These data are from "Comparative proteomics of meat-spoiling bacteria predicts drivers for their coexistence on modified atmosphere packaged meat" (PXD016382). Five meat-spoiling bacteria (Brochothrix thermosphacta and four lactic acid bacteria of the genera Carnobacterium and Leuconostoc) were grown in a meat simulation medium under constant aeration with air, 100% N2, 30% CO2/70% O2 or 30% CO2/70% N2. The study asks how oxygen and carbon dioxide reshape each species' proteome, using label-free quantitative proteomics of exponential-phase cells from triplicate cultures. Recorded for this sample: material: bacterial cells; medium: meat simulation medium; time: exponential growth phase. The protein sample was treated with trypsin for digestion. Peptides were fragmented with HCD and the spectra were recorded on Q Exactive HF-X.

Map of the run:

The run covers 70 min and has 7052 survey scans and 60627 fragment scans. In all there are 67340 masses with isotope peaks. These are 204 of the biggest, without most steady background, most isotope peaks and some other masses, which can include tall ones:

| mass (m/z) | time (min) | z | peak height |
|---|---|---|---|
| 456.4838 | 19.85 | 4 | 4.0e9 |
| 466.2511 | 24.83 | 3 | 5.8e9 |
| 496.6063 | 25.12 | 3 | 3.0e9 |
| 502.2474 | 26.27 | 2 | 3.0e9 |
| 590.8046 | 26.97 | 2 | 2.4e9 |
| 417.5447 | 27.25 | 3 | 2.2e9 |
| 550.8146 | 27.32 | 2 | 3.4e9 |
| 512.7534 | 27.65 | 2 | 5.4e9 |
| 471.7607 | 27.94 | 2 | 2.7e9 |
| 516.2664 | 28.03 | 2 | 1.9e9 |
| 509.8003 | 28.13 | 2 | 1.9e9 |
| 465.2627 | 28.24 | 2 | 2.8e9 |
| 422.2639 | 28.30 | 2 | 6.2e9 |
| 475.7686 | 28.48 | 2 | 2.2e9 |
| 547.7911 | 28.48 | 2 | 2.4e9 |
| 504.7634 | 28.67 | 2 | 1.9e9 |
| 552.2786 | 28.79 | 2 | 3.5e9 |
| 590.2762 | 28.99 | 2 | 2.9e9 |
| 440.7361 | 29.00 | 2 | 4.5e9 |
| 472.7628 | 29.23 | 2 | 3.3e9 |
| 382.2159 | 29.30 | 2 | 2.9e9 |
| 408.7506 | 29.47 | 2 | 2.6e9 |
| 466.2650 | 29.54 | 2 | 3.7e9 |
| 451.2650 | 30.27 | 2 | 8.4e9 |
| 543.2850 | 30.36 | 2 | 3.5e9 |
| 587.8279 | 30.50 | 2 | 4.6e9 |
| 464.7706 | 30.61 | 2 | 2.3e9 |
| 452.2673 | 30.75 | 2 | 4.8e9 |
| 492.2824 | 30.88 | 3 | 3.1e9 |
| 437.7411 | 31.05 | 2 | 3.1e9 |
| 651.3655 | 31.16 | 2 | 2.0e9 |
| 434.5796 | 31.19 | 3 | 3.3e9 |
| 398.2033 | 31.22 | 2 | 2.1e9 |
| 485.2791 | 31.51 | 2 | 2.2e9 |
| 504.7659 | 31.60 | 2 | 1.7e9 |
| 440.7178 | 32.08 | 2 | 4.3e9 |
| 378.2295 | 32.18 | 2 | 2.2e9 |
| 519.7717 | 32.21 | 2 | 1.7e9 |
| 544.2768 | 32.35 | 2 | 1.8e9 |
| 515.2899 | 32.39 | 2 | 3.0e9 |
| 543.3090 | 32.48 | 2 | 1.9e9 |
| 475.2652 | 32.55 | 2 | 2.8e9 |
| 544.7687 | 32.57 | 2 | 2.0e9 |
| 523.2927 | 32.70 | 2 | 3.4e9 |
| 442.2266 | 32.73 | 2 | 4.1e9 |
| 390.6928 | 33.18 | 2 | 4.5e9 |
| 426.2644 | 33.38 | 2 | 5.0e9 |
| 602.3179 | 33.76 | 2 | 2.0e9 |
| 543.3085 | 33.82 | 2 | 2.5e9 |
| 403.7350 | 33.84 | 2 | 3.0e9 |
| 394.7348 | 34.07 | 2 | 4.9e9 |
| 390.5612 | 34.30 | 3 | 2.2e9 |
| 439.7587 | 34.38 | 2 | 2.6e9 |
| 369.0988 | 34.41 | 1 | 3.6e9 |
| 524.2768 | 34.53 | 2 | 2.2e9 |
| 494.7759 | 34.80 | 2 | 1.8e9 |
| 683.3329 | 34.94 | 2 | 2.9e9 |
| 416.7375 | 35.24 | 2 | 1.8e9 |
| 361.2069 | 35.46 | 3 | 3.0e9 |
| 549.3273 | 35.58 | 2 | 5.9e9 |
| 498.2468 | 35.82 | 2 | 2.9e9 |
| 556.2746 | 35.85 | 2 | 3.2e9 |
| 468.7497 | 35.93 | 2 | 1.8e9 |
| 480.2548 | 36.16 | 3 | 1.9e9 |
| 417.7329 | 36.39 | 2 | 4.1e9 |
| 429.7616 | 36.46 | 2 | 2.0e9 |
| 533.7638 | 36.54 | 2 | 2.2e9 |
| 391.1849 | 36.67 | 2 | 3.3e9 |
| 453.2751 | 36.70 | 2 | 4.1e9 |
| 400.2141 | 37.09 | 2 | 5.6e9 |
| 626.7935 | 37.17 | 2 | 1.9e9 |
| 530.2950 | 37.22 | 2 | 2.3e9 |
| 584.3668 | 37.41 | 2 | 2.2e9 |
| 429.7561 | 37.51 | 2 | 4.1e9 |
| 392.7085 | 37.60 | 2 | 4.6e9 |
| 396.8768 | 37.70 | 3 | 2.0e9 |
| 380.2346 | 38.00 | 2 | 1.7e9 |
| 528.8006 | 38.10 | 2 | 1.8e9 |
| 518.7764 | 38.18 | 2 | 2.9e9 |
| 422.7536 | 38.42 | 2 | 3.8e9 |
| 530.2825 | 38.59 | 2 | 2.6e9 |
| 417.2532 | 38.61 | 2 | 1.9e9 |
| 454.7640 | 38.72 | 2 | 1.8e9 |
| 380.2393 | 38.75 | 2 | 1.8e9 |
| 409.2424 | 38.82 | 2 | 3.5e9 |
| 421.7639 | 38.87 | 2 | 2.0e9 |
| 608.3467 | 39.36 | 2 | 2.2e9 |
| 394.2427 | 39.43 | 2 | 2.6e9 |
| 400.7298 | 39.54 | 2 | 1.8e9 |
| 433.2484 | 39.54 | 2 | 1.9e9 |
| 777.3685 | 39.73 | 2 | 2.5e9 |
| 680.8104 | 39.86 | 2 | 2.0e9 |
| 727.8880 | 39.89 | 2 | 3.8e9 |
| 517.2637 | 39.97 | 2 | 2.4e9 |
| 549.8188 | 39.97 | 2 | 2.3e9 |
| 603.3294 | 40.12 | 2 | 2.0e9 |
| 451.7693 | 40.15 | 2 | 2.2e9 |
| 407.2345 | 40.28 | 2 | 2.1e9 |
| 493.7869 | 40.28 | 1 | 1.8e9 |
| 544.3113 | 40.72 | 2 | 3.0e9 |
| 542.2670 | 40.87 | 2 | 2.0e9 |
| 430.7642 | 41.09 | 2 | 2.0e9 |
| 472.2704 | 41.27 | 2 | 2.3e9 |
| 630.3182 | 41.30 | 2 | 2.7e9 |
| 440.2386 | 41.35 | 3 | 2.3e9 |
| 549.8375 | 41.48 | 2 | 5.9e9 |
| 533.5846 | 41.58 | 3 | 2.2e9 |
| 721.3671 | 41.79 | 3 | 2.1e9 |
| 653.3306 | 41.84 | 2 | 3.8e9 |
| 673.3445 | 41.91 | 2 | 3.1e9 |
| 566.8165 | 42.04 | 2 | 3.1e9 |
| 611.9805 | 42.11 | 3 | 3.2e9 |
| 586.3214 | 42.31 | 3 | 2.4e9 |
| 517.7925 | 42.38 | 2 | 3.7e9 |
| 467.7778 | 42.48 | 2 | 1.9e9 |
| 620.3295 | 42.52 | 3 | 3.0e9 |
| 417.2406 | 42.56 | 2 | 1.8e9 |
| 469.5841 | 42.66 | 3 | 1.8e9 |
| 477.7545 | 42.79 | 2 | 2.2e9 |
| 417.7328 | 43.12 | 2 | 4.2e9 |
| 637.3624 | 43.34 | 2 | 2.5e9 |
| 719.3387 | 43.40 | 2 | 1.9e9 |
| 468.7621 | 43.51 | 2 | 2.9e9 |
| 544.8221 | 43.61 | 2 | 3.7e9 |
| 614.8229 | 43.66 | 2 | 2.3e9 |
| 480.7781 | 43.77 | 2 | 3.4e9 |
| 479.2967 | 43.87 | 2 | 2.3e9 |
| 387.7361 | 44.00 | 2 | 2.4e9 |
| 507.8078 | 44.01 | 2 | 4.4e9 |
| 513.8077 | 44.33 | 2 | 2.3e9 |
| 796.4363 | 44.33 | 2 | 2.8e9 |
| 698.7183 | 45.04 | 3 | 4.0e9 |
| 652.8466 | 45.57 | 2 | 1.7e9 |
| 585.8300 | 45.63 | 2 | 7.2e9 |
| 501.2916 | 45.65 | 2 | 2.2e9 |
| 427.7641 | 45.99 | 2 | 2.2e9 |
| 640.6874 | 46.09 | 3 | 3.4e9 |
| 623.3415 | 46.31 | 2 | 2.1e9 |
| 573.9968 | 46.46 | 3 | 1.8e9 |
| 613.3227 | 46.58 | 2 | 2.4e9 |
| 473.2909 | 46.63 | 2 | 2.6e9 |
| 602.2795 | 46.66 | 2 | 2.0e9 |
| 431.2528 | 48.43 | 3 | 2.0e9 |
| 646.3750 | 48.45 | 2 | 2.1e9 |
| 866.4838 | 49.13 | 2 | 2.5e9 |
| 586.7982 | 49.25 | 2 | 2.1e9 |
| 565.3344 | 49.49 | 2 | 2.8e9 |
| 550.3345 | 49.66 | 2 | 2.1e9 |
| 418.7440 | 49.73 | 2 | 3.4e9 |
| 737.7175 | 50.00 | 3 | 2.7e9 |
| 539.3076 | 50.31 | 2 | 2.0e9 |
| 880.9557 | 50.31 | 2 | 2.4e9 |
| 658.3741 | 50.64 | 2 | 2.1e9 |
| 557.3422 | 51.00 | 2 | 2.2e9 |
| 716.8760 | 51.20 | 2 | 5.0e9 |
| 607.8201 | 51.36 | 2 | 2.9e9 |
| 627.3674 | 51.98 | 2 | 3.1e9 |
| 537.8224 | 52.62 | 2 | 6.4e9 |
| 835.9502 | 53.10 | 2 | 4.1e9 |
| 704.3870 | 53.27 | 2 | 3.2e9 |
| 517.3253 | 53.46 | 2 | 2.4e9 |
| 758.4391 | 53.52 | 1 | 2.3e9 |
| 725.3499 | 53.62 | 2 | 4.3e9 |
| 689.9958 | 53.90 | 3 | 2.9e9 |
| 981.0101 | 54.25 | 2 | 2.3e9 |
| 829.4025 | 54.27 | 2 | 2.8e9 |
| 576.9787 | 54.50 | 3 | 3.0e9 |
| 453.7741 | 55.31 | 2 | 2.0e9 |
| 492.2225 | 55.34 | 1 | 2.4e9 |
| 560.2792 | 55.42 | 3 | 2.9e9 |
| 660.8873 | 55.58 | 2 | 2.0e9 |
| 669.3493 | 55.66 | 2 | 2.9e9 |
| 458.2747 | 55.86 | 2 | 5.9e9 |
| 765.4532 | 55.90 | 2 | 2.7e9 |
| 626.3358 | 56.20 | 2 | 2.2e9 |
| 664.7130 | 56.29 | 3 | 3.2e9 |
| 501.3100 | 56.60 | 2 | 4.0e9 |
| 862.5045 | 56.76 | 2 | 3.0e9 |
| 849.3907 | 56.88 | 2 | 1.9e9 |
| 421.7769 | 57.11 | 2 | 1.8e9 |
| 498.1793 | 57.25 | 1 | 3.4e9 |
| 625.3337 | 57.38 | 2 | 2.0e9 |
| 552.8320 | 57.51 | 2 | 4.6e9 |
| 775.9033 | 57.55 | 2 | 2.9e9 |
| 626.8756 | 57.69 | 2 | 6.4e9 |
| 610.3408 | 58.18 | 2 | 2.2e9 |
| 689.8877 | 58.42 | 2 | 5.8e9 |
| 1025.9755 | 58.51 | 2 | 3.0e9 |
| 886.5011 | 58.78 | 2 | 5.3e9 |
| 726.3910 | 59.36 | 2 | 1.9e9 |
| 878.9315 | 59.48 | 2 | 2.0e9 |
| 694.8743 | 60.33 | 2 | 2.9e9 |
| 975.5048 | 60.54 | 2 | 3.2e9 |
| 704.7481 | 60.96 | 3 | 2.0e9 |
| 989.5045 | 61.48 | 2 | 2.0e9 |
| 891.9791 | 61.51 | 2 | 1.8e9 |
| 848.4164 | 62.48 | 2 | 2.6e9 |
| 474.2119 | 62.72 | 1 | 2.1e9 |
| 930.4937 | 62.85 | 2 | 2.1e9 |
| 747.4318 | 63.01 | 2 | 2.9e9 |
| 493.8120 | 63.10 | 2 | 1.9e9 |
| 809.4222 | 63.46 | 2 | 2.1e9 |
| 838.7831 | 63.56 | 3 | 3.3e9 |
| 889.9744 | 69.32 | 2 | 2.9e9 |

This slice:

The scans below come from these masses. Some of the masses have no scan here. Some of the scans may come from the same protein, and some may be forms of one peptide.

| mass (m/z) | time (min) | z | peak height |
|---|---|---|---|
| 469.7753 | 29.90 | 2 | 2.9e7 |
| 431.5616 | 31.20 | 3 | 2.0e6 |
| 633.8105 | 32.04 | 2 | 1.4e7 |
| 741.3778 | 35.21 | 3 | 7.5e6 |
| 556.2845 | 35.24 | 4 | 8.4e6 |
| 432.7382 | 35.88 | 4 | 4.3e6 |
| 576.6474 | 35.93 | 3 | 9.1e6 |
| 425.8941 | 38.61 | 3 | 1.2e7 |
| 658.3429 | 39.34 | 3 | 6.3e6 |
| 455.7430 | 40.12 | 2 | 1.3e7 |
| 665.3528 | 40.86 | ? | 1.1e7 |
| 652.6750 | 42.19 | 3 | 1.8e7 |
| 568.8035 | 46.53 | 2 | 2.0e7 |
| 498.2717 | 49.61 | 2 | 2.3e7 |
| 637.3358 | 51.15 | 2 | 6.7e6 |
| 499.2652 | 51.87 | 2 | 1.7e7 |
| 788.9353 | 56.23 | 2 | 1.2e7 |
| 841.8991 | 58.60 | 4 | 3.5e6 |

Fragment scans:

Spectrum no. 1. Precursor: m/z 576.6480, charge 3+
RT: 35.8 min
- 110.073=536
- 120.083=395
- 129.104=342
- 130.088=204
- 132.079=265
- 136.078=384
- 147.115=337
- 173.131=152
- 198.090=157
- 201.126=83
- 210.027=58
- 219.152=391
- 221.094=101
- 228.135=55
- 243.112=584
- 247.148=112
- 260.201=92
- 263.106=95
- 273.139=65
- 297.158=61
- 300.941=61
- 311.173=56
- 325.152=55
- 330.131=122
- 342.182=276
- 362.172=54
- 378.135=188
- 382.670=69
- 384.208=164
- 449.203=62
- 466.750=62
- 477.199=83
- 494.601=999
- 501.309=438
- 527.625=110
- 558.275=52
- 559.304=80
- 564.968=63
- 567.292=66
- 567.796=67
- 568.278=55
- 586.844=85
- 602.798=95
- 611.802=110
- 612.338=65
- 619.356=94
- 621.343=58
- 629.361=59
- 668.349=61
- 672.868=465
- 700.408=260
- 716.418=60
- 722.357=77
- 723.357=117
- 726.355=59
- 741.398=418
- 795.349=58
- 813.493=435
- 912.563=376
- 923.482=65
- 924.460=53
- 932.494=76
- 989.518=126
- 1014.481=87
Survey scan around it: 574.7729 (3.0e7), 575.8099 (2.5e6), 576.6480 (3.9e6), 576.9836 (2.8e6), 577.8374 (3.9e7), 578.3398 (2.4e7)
Annotation:
494.601 → y14(3+)
110.073 → immonium H
672.868 → y13(2+)
741.398 → y14(2+)
120.083 → immonium F
219.152 → a2
129.104 → y1-18
147.115 → y1
130.088 → y1-17
384.208 → b3
247.148 → b2
527.625 → y15(3+)
260.201 → y2
586.844 → y11(2+)
726.355 → b14-17(2+)
ID: FVHGDVIRPDSGTSLK 0.90

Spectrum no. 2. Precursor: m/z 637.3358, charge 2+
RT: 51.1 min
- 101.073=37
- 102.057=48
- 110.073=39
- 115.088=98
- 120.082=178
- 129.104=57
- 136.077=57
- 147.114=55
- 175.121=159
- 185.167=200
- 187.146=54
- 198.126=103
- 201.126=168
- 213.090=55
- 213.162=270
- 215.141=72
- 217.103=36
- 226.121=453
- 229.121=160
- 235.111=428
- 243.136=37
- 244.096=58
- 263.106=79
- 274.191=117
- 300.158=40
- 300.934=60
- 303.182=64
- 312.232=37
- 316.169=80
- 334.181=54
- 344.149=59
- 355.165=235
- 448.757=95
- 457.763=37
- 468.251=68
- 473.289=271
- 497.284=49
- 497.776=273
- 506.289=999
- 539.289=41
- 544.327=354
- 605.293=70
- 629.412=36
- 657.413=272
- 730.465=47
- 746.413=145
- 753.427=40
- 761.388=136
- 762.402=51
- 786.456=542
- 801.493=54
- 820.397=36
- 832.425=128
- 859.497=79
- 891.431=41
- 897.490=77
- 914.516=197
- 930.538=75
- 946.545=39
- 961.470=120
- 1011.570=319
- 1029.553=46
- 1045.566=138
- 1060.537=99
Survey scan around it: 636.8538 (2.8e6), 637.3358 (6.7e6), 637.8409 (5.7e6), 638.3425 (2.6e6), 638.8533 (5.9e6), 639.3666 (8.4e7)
Annotation:
506.289 → y9(2+)
786.456 → y7
226.121 → internal-PQ
235.111 → a2
544.327 → y5
1011.570 → y9
497.776 → y9-17(2+)
657.413 → y6
473.289 → y4
355.165 → internal-PQE
914.516 → y8
120.082 → immonium F
175.121 → y1
198.126 → internal-PQ-28
448.757 → y8-18(2+)
263.106 → b2
897.490 → y8-17
215.141 → internal-EL-28
468.251 → internal-PQEL
303.182 → y2
497.284 → y9-18(2+)
102.057 → immonium E
539.289 → internal-PQELA
101.073 → immonium Q
243.136 → internal-EL
457.763 → y8(2+)
ID: DFPQELAGLQR 0.99

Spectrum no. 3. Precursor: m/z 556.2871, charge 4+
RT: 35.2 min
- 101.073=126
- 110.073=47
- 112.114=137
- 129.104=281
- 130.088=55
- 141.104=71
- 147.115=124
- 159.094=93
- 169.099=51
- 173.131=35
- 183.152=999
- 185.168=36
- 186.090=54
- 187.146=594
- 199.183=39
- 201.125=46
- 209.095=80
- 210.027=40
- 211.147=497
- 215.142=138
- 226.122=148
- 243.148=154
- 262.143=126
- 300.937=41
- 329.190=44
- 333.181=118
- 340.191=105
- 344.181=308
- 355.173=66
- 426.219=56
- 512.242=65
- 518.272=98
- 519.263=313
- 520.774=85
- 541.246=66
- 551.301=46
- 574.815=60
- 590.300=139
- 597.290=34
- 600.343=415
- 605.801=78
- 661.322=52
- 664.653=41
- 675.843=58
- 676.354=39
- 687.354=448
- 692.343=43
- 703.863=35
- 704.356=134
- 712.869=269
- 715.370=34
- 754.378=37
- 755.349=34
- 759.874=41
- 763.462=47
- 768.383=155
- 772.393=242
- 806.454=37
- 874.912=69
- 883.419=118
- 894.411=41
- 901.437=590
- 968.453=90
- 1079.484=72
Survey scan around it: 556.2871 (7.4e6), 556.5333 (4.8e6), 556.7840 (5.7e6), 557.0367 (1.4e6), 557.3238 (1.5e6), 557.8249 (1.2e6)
Annotation:
187.146 → a2
687.354 → y6
519.263 → y4
344.181 → y6(2+)
129.104 → y1-18
768.383 → b14(2+)
590.300 → y5
215.142 → b2
704.356 → b13(2+)
101.073 → immonium Q
262.143 → y2
147.115 → y1
333.181 → y3
883.419 → y16(2+)
518.272 → b9(2+)
159.094 → immonium W
874.912 → y16-17(2+)
541.246 → internal-PAWAD
574.815 → b10(2+)
675.843 → b12(2+)
426.219 → internal-PAWA
130.088 → y1-17
110.073 → immonium H
329.190 → b3
692.343 → internal-PQDTHI
759.874 → b14-17(2+)
ID: TINKPQDTHISDGQPAWADK 0.90

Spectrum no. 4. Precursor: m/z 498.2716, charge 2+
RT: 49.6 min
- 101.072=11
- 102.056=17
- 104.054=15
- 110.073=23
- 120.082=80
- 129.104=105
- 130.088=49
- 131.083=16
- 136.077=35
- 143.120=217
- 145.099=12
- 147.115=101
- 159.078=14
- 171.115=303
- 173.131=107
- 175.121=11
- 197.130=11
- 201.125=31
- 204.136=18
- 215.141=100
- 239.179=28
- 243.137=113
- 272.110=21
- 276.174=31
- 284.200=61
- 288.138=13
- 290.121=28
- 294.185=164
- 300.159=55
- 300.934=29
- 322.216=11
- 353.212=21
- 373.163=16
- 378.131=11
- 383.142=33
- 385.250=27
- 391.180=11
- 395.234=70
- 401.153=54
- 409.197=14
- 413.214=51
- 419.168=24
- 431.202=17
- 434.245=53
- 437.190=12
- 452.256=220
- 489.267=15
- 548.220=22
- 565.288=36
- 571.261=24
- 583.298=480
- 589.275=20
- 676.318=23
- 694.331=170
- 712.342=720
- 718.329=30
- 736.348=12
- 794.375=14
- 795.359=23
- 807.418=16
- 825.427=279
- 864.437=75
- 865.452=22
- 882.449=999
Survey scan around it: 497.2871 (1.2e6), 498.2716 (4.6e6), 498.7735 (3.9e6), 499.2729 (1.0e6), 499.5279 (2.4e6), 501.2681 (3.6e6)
Annotation:
882.449 → y8
712.342 → y6
583.298 → y5
171.115 → b2
825.427 → y7
452.256 → y4
143.120 → a2
694.331 → y6-18
294.185 → y2
243.137 → internal-IE
129.104 → y1-18
147.115 → y1
215.141 → internal-IE-28
120.082 → immonium F
864.437 → y8-18
395.234 → y3
284.200 → b3
300.159 → internal-GIE
434.245 → y4-18
413.214 → y7(2+)
130.088 → y1-17
565.288 → y5-18
276.174 → y2-18
290.121 → internal-MGT
272.110 → internal-MGT-18
102.056 → immonium E
431.202 → internal-GIEM
131.083 → internal-GT-28
807.418 → y7-18
104.054 → immonium M
489.267 → prec-18(2+)
159.078 → internal-GT
437.190 → internal-MGTF
ID: LGIEMGTFK 0.99

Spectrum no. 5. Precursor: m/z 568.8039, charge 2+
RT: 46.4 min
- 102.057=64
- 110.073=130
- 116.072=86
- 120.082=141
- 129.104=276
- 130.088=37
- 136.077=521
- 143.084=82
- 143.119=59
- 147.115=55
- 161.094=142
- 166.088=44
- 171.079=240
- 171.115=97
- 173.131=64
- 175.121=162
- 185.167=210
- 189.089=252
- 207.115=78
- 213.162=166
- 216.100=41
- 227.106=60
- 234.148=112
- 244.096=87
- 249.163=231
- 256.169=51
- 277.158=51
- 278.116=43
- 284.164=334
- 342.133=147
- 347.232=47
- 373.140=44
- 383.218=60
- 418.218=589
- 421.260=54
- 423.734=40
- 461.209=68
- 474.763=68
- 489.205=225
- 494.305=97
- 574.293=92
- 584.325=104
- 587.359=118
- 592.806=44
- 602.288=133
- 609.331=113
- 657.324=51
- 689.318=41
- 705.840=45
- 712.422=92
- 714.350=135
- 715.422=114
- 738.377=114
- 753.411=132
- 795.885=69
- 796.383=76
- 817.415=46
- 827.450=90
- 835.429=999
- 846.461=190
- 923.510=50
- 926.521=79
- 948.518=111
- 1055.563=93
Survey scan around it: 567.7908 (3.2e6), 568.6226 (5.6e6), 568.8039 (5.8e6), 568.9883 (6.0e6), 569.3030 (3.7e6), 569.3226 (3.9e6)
Annotation:
835.429 → y7
418.218 → y7(2+)
284.164 → b3-18
129.104 → y1-18
189.089 → b2
171.079 → b2-18
489.205 → internal-PEDF
342.133 → internal-PED
161.094 → a2
120.082 → immonium F
602.288 → internal-PEDFI
738.377 → y6
609.331 → y5
234.148 → y2
948.518 → y8
494.305 → y4
474.763 → y8(2+)
102.057 → immonium E
227.106 → internal-PE
147.115 → y1
347.232 → y3
817.415 → y7-18
130.088 → y1-17
ID: STLPEDFISK 0.99

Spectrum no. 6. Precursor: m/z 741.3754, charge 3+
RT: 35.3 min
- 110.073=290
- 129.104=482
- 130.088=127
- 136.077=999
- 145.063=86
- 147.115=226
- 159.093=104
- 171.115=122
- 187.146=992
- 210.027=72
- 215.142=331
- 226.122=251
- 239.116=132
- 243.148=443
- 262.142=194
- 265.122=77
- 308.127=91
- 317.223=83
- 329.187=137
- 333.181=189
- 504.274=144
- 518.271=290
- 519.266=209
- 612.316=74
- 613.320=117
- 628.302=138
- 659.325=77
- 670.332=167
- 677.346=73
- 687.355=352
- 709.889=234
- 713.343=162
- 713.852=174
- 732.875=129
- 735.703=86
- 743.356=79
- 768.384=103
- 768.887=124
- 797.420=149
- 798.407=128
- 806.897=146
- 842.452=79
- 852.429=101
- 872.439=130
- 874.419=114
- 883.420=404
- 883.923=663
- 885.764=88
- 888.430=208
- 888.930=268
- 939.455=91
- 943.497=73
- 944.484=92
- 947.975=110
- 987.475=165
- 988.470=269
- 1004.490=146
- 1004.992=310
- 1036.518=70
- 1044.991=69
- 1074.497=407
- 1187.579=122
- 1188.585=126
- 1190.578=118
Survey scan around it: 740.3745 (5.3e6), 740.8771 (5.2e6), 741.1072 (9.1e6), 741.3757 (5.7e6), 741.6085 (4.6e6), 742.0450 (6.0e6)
The same neutral mass as scan 3, in a different charge state and at about the same time. Shared peaks include scan 3's b9(2+), b14(2+), y1, y2, y3, y4, y6 and y16(2+).
Annotation:
187.146 → a2
883.923 → y16(2+) iso1
129.104 → y1-18
243.148 → internal-NK
1074.497 → y10
883.420 → y16(2+)
687.355 → y6
215.142 → b2
1004.992 → y18(2+) iso1
518.271 → b9(2+)
110.073 → immonium H
226.122 → internal-PQ
147.115 → y1
519.266 → y4
262.142 → y2
333.181 → y3
670.332 → y6-17
713.343 → y13(2+)
797.420 → b7
1004.490 → y18(2+)
329.187 → b3
239.116 → internal-TH
872.439 → y8
130.088 → y1-17
1188.585 → y11 iso1
768.887 → b14(2+) iso1
1187.579 → y11
874.419 → y16-18(2+)
159.093 → immonium W
768.384 → b14(2+)
852.429 → b16(2+)
735.703 → prec-17(3+)
ID: TINKPQDTHISDGQPAWADK 0.99

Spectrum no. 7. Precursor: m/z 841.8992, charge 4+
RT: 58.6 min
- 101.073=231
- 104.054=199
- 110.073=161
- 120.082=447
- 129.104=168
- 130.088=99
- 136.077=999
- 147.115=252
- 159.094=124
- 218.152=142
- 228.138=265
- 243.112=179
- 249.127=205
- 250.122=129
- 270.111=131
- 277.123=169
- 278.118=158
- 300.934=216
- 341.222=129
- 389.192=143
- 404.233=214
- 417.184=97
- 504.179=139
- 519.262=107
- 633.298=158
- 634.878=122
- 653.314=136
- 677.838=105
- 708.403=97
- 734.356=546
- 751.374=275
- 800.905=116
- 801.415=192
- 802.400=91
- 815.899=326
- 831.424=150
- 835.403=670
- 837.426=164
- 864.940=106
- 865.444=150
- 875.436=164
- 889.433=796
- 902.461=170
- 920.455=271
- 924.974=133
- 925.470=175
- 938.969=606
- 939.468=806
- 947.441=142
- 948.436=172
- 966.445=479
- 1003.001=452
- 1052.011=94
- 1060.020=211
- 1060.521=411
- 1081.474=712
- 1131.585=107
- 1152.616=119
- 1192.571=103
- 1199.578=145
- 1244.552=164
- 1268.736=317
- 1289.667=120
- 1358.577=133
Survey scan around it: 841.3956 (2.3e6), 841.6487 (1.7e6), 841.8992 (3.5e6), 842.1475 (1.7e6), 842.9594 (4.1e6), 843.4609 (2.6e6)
Annotation:
136.077 → immonium Y
939.468 → b17(2+) iso1
889.433 → b16(2+)
1081.474 → y9
835.403 → y7
938.969 → b17(2+)
734.356 → y6
966.445 → y8
1003.001 → b18(2+)
120.082 → immonium F
1060.521 → b19(2+) iso1
815.899 → b15(2+)
751.374 → b14(2+)
228.138 → internal-VQ
147.115 → y1
101.073 → immonium Q
404.233 → y3
1060.020 → b19(2+)
249.127 → a2
104.054 → immonium M
243.112 → internal-QN
948.436 → y8-18
277.123 → b2
129.104 → y1-18
1244.552 → y10
837.426 → b8
110.073 → immonium H
633.298 → y5
278.118 → internal-NY
218.152 → y2
653.314 → b6
1358.577 → y11
250.122 → internal-NY-28
159.094 → immonium W
1289.667 → b12
519.262 → y4
130.088 → y1-17
ID: FEPAHALALAMHPDEFVQNYDMTTNDWAK as its M+2 isotope 0.99

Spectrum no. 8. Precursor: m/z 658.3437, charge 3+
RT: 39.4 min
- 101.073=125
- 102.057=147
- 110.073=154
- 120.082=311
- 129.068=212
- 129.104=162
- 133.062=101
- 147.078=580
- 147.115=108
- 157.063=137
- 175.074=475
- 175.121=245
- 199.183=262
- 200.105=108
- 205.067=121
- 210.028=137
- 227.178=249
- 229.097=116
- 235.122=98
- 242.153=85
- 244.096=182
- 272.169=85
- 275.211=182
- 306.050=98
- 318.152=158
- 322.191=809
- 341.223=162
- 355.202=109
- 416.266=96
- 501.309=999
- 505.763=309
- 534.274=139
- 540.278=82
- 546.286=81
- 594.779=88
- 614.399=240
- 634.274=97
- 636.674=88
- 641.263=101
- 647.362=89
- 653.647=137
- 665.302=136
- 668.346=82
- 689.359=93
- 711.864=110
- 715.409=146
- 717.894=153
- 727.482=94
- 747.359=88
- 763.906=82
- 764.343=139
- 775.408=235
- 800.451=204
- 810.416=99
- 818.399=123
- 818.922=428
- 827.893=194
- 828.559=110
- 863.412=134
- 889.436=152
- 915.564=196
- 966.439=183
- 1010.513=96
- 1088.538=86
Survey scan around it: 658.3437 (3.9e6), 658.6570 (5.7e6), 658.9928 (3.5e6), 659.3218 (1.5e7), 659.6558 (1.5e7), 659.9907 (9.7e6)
Annotation:
818.922 → y16-18(2+)
129.104 → y1-18
318.152 → b3
110.073 → immonium H
102.057 → immonium E
715.409 → y7
101.073 → immonium Q
205.067 → b2
147.115 → y1
636.674 → prec-64(3+)
763.906 → y15(2+)
ID: M(ox)GLQNSVVSSHTPAELSAK as its M+1 isotope 0.45 or another sequence or form 0.55

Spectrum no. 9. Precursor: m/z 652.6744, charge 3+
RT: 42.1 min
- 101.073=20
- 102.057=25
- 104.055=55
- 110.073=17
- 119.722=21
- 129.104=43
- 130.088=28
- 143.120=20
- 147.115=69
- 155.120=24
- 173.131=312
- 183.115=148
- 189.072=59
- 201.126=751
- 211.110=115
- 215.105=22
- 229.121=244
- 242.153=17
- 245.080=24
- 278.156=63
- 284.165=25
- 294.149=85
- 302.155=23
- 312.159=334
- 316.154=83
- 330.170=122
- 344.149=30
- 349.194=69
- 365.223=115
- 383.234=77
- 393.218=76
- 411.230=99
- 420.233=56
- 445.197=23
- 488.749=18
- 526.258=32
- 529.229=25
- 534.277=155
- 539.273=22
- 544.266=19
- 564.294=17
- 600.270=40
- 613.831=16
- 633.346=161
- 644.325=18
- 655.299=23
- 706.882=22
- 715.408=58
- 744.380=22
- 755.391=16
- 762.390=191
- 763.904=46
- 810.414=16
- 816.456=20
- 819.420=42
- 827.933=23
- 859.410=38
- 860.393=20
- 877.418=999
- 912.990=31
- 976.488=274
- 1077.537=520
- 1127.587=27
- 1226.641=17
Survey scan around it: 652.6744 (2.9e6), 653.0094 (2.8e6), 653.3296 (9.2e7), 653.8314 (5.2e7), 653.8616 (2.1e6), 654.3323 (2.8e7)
Annotation:
201.126 → y2-17
411.230 → internal-PAEL
147.115 → y1
189.072 → b2
715.408 → y7
104.055 → immonium M
763.904 → y15(2+)
129.104 → y1-18
819.420 → y16-17(2+)
912.990 → y18(2+)
130.088 → y1-17
1127.587 → y11
102.057 → immonium E
827.933 → y16(2+)
302.155 → b3
706.882 → y14(2+)
101.073 → immonium Q
816.456 → y8
544.266 → b5
110.073 → immonium H
564.294 → y11(2+)
613.831 → y12(2+)
755.391 → y15-17(2+)
ID: MGLQNSVVSSHTPAELSAK 0.99
Likely also present: EVTVDEVNAAMK, charge 2, m/z 653.33; its peaks: b2 229.121, y2 278.156, b3 330.170, y3 349.194, y4 420.233, y5 534.277, y6 633.346, y7 762.390, y8 877.418, y9 976.488, y10 1077.537

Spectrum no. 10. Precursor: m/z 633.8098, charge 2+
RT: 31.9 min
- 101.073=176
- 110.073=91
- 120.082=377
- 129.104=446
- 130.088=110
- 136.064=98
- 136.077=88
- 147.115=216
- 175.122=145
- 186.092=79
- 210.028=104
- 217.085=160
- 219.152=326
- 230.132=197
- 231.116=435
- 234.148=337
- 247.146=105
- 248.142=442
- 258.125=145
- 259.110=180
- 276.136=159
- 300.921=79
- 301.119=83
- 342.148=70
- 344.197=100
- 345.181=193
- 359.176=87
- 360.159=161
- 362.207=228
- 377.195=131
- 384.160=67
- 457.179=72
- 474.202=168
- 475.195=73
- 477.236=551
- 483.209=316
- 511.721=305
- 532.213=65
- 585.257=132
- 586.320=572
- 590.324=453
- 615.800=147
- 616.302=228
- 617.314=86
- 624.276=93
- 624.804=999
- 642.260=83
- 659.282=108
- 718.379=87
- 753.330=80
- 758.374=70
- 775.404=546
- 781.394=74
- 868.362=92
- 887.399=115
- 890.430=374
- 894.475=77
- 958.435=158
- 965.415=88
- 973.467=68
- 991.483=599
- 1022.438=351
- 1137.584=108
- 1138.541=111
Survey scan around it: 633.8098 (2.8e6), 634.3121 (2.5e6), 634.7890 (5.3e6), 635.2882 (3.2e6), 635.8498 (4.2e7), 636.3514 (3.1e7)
Annotation:
624.804 → prec-18(2+)
991.483 → y9
477.236 → y4
775.404 → y7
590.324 → y5
129.104 → y1-18
248.142 → a2
120.082 → immonium F
890.430 → y8
234.148 → y2
362.207 → y3
147.115 → y1
345.181 → y3-17
259.110 → b2-17
101.073 → a1
474.202 → b4-18
360.159 → b3-17
217.085 → internal-TD
276.136 → b2
258.125 → b2-18
887.399 → b8-18
1138.541 → y10
130.088 → y1-17
659.282 → b6-18
344.197 → y3-18
359.176 → b3-18
718.379 → y6
301.119 → internal-DGQ
186.092 → internal-GQ
475.195 → b4-17
758.374 → y7-17
973.467 → y9-18
532.213 → b5-17
ID: QFTDGQIDQSK 0.99
Likely also present: VFGPDETM(ox)SNR, charge 2, m/z 634.79; its peaks: y1 175.122, b2 247.146, y6 753.330, y7 868.362, y8 965.415, y9 1022.438

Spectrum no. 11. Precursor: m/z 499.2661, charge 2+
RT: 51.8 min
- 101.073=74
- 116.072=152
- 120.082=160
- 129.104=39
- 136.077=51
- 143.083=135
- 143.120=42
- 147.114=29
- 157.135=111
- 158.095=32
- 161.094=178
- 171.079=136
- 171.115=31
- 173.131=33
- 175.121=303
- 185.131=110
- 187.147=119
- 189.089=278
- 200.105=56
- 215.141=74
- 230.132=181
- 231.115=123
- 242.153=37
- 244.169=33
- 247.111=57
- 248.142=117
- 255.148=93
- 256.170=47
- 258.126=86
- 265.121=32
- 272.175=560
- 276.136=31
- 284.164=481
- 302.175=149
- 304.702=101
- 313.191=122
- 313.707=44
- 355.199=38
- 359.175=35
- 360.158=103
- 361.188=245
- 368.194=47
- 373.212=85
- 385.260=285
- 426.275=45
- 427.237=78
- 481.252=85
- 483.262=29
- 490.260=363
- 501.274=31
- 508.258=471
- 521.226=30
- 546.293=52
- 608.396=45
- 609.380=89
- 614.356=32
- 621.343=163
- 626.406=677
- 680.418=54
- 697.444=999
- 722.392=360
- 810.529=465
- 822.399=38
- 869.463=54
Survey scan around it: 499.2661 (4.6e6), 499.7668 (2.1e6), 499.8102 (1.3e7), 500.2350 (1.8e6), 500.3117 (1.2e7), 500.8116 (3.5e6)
Annotation:
508.258 → y4
490.260 → prec-18(2+)
722.392 → y6
175.121 → y1
361.188 → y3
621.343 → y5
120.082 → immonium F
248.142 → a2
360.158 → b3-17
258.126 → b2-18
101.073 → a1
869.463 → y7
359.175 → b3-18
158.095 → y1-17
276.136 → b2
ID: QFTLFGER 0.99
Likely also present: STLAQLIPR, charge 2, m/z 499.81; its peaks: b2 189.089, y2 272.175, b3 302.175, b4 373.212, y3 385.260, b5 501.274, b6 614.356, y5 626.406, y6 697.444, y7 810.529

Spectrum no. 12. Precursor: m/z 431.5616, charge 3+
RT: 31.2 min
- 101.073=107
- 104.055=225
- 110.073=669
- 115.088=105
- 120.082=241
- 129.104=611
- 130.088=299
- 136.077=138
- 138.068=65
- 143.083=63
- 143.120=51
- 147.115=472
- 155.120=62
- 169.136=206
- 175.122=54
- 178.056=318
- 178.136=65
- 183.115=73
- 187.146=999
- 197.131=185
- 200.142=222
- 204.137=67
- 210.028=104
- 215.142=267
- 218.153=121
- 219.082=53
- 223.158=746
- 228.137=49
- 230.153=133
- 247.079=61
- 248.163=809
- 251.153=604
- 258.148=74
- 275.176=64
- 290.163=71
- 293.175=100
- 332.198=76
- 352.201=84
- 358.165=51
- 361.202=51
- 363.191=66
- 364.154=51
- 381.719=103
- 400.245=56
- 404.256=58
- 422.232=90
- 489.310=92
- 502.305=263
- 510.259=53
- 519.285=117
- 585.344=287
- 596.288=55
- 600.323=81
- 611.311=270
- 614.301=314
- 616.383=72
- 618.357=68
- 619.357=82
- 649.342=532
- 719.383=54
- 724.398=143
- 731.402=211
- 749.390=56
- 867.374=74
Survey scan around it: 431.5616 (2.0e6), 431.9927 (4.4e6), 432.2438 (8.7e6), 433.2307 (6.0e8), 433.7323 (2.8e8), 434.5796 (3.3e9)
Annotation: no ion series assigned
ID: no confident match

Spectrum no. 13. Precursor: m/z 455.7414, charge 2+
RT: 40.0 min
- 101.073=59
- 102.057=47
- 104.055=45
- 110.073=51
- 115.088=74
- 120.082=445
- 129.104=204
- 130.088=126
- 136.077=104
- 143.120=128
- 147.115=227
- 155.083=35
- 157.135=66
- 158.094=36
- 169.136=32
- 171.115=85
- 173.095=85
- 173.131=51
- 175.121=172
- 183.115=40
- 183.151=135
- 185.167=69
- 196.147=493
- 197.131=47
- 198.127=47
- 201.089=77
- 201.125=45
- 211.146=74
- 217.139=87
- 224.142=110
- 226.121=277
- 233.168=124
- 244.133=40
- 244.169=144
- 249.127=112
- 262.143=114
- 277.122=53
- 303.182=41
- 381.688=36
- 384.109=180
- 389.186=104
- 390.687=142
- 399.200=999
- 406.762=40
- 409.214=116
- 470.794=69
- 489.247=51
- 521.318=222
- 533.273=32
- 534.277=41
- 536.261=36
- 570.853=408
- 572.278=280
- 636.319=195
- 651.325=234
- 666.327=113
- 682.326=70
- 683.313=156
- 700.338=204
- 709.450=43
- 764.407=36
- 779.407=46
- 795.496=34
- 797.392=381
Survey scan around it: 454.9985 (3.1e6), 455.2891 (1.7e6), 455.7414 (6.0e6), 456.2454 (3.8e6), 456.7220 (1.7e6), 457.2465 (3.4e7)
Annotation:
399.200 → y6(2+)
120.082 → immonium F
797.392 → y6
572.278 → y4
226.121 → internal-PQ
147.115 → y1
129.104 → y1-18
700.338 → y5
683.313 → y5-17
390.687 → y6-17(2+)
183.151 → a2
130.088 → y1-17
409.214 → y3
262.143 → y2
389.186 → internal-PQY
136.077 → immonium Y
211.146 → b2
682.326 → y5-18
101.073 → immonium Q
198.127 → internal-PQ-28
244.133 → y2-18
536.261 → internal-PQYF
ID: LPQYFDK 0.99

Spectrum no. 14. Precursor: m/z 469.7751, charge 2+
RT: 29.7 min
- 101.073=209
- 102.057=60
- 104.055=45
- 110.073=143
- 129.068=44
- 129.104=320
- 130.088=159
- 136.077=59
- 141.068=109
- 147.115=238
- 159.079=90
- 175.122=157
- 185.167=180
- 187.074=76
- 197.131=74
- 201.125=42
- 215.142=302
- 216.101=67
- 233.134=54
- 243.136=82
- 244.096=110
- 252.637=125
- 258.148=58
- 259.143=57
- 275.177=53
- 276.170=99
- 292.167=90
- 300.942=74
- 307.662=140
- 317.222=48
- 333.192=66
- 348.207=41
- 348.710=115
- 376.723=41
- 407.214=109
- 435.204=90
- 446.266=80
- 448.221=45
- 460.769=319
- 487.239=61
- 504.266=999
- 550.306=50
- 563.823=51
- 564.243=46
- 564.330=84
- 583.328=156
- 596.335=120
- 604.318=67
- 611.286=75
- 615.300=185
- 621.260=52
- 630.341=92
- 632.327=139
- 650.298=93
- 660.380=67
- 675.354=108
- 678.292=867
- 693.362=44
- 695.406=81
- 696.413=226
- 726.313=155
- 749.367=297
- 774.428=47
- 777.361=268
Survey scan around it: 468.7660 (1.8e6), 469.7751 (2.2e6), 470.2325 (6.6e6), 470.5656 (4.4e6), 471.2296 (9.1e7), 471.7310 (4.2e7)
Annotation:
129.104 → y1-18
460.769 → prec-18(2+)
215.142 → a2
147.115 → y1
696.413 → y6
130.088 → y1-17
583.328 → y5
110.073 → immonium H
348.710 → y6(2+)
675.354 → b6-18
292.167 → y5(2+)
243.136 → b2
446.266 → y4
604.318 → b5-18
102.057 → a1
317.222 → y3
774.428 → b7-18
693.362 → b6
ID: EILHEAVK 0.99

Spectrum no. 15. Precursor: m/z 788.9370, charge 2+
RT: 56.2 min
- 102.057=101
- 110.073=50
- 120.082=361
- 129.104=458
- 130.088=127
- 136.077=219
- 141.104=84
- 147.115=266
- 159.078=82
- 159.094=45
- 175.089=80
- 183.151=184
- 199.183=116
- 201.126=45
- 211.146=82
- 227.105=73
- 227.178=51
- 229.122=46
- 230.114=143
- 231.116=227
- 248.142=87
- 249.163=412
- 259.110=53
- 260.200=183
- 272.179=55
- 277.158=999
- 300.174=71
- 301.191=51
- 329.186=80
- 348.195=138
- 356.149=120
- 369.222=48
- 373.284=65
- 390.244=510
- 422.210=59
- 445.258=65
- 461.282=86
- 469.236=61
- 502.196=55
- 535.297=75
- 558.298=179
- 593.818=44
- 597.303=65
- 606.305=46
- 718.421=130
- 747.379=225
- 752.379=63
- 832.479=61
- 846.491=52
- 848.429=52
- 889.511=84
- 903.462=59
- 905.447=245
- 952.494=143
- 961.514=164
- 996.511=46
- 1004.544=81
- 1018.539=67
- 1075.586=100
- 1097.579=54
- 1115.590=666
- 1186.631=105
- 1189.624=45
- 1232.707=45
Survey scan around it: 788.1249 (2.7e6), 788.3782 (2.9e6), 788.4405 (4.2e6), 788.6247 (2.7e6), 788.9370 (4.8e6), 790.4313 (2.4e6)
Annotation:
277.158 → b2
1115.590 → y11
390.244 → b3
129.104 → y1-18
249.163 → a2
147.115 → y1
905.447 → y9
747.379 → y7
136.077 → immonium Y
183.151 → internal-PI-28
558.298 → y11(2+)
348.195 → internal-YLA
130.088 → y1-17
1186.631 → y12
461.282 → b4
211.146 → internal-PI
159.078 → internal-GT
535.297 → y5
1018.539 → y10
422.210 → y4
1097.579 → y11-18
848.429 → y8
229.122 → internal-DI
201.126 → internal-IS
593.818 → y12(2+)
ID: LYLAPIGTPDISGMK as its M+1 isotope 0.99

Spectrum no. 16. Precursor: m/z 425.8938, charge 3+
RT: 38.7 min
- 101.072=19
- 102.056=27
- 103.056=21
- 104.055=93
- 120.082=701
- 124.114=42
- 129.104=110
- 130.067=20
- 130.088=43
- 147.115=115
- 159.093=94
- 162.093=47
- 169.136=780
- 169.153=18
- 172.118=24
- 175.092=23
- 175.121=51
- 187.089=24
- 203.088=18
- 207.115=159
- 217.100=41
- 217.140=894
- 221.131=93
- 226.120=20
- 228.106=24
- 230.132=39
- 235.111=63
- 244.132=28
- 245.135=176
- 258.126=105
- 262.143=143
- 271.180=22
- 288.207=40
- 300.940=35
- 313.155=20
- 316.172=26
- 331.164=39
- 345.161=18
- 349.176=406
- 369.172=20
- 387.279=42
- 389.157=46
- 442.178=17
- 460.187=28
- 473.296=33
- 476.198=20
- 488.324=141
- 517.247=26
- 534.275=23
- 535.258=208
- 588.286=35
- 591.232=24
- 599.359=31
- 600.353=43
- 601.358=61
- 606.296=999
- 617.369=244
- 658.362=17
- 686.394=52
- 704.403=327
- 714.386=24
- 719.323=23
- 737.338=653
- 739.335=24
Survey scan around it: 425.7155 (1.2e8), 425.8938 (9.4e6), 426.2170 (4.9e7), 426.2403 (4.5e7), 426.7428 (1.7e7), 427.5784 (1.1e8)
Annotation:
120.082 → immonium F
147.115 → y1
104.055 → immonium M
130.088 → y1-17
517.247 → y4-17
534.275 → y4
101.072 → immonium Q
ID: TTHLAAFMQQK 0.60 or another sequence or form 0.40

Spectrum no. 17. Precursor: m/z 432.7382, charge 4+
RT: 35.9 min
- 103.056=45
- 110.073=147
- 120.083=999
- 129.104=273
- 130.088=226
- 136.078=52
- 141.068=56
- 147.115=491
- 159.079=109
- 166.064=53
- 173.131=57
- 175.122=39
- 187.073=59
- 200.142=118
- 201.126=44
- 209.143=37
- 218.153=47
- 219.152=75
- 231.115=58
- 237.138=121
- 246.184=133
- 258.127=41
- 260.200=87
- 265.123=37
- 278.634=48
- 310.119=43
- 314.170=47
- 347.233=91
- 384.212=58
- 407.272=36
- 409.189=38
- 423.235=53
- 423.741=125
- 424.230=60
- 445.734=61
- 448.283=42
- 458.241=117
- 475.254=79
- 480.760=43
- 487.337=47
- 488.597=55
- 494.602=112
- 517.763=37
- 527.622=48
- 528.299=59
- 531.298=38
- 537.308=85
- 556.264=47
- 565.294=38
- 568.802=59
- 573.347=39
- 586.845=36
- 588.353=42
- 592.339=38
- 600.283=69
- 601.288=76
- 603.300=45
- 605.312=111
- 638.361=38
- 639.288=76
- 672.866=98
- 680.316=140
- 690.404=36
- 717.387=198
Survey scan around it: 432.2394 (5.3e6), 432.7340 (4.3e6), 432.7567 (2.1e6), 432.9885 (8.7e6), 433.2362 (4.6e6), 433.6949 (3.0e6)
The same neutral mass as scan 1, in a different charge state and at about the same time. Shared peaks include that scan's b3, y1, y2, y11(2+), y13(2+), y14(3+) and y15(3+).
Annotation:
120.083 → immonium F
147.115 → y1
129.104 → y1-18
130.088 → y1-17
110.073 → immonium H
237.138 → internal-VH
494.602 → y14(3+)
159.079 → internal-GT
672.866 → y13(2+)
347.233 → y3
260.200 → y2
537.308 → y10(2+)
219.152 → a2
528.299 → y10-18(2+)
568.802 → b10(2+)
384.212 → b3
173.131 → internal-SL-28
141.068 → internal-GT-18
278.634 → b5(2+)
527.622 → y15(3+)
556.264 → b5
201.126 → internal-SL
310.119 → internal-HGD
480.760 → y9(2+)
448.283 → y4
409.189 → internal-VHGD
592.339 → y6
209.143 → internal-VH-28
586.845 → y11(2+)
ID: FVHGDVIRPDSGTSLK 0.99

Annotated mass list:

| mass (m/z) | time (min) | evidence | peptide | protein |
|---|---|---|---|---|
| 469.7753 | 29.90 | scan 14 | EILHEAVK | RsmF rRNA methyltransferase first C-terminal domain-containing protein (A0AB35G068) |
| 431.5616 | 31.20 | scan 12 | unassigned | - |
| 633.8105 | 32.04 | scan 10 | QFTDGQIDQSK | RsmF rRNA methyltransferase first C-terminal domain-containing protein (A0AB35G068) |
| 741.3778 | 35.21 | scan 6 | TINKPQDTHISDGQPAWADK | RsmF rRNA methyltransferase first C-terminal domain-containing protein (A0AB35G068) |
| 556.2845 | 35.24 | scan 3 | TINKPQDTHISDGQPAWADK | RsmF rRNA methyltransferase first C-terminal domain-containing protein (A0AB35G068) |
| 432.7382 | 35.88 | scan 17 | FVHGDVIRPDSGTSLK | RsmF rRNA methyltransferase first C-terminal domain-containing protein (A0AB35G068) |
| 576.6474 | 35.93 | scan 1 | FVHGDVIRPDSGTSLK | RsmF rRNA methyltransferase first C-terminal domain-containing protein (A0AB35G068) |
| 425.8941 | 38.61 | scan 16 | TTHLAAFMQQK (uncertain) | RsmF rRNA methyltransferase first C-terminal domain-containing protein (A0AB35G068), if the peptide is right |
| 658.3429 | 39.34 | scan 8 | M(ox)GLQNSVVSSHTPAELSAK as its M+1 isotope (only a guess) | RsmF rRNA methyltransferase first C-terminal domain-containing protein (A0AB35G068), if the peptide is right |
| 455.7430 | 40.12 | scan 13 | LPQYFDK | RsmF rRNA methyltransferase first C-terminal domain-containing protein (A0AB35G068) |
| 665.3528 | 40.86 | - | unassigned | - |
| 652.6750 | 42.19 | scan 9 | MGLQNSVVSSHTPAELSAK | RsmF rRNA methyltransferase first C-terminal domain-containing protein (A0AB35G068) |
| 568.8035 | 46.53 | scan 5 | STLPEDFISK | RsmF rRNA methyltransferase first C-terminal domain-containing protein (A0AB35G068) |
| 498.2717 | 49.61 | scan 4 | LGIEMGTFK | RsmF rRNA methyltransferase first C-terminal domain-containing protein (A0AB35G068) |
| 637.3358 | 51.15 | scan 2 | DFPQELAGLQR | RsmF rRNA methyltransferase first C-terminal domain-containing protein (A0AB35G068) |
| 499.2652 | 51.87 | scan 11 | QFTLFGER | RsmF rRNA methyltransferase first C-terminal domain-containing protein (A0AB35G068) |
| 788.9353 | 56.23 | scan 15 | LYLAPIGTPDISGMK as its M+1 isotope | RsmF rRNA methyltransferase first C-terminal domain-containing protein (A0AB35G068) |
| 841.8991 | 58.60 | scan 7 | FEPAHALALAMHPDEFVQNYDMTTNDWAK as its M+2 isotope | RsmF rRNA methyltransferase first C-terminal domain-containing protein (A0AB35G068) |

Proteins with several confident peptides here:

- Scans 1, 2, 3, 4, 5, 6, 7, 9, 10, 11, 13, 14, 15 and 17: 12 peptides of RsmF rRNA methyltransferase first C-terminal domain-containing protein (KII88_07430, A0AB35G068). These scans cover residues 2-11, 144-169, 195-213, 251-281, 355-377, 381-389 and 393-437 of its 485 residues. Scans 8 and 16 may belong here too.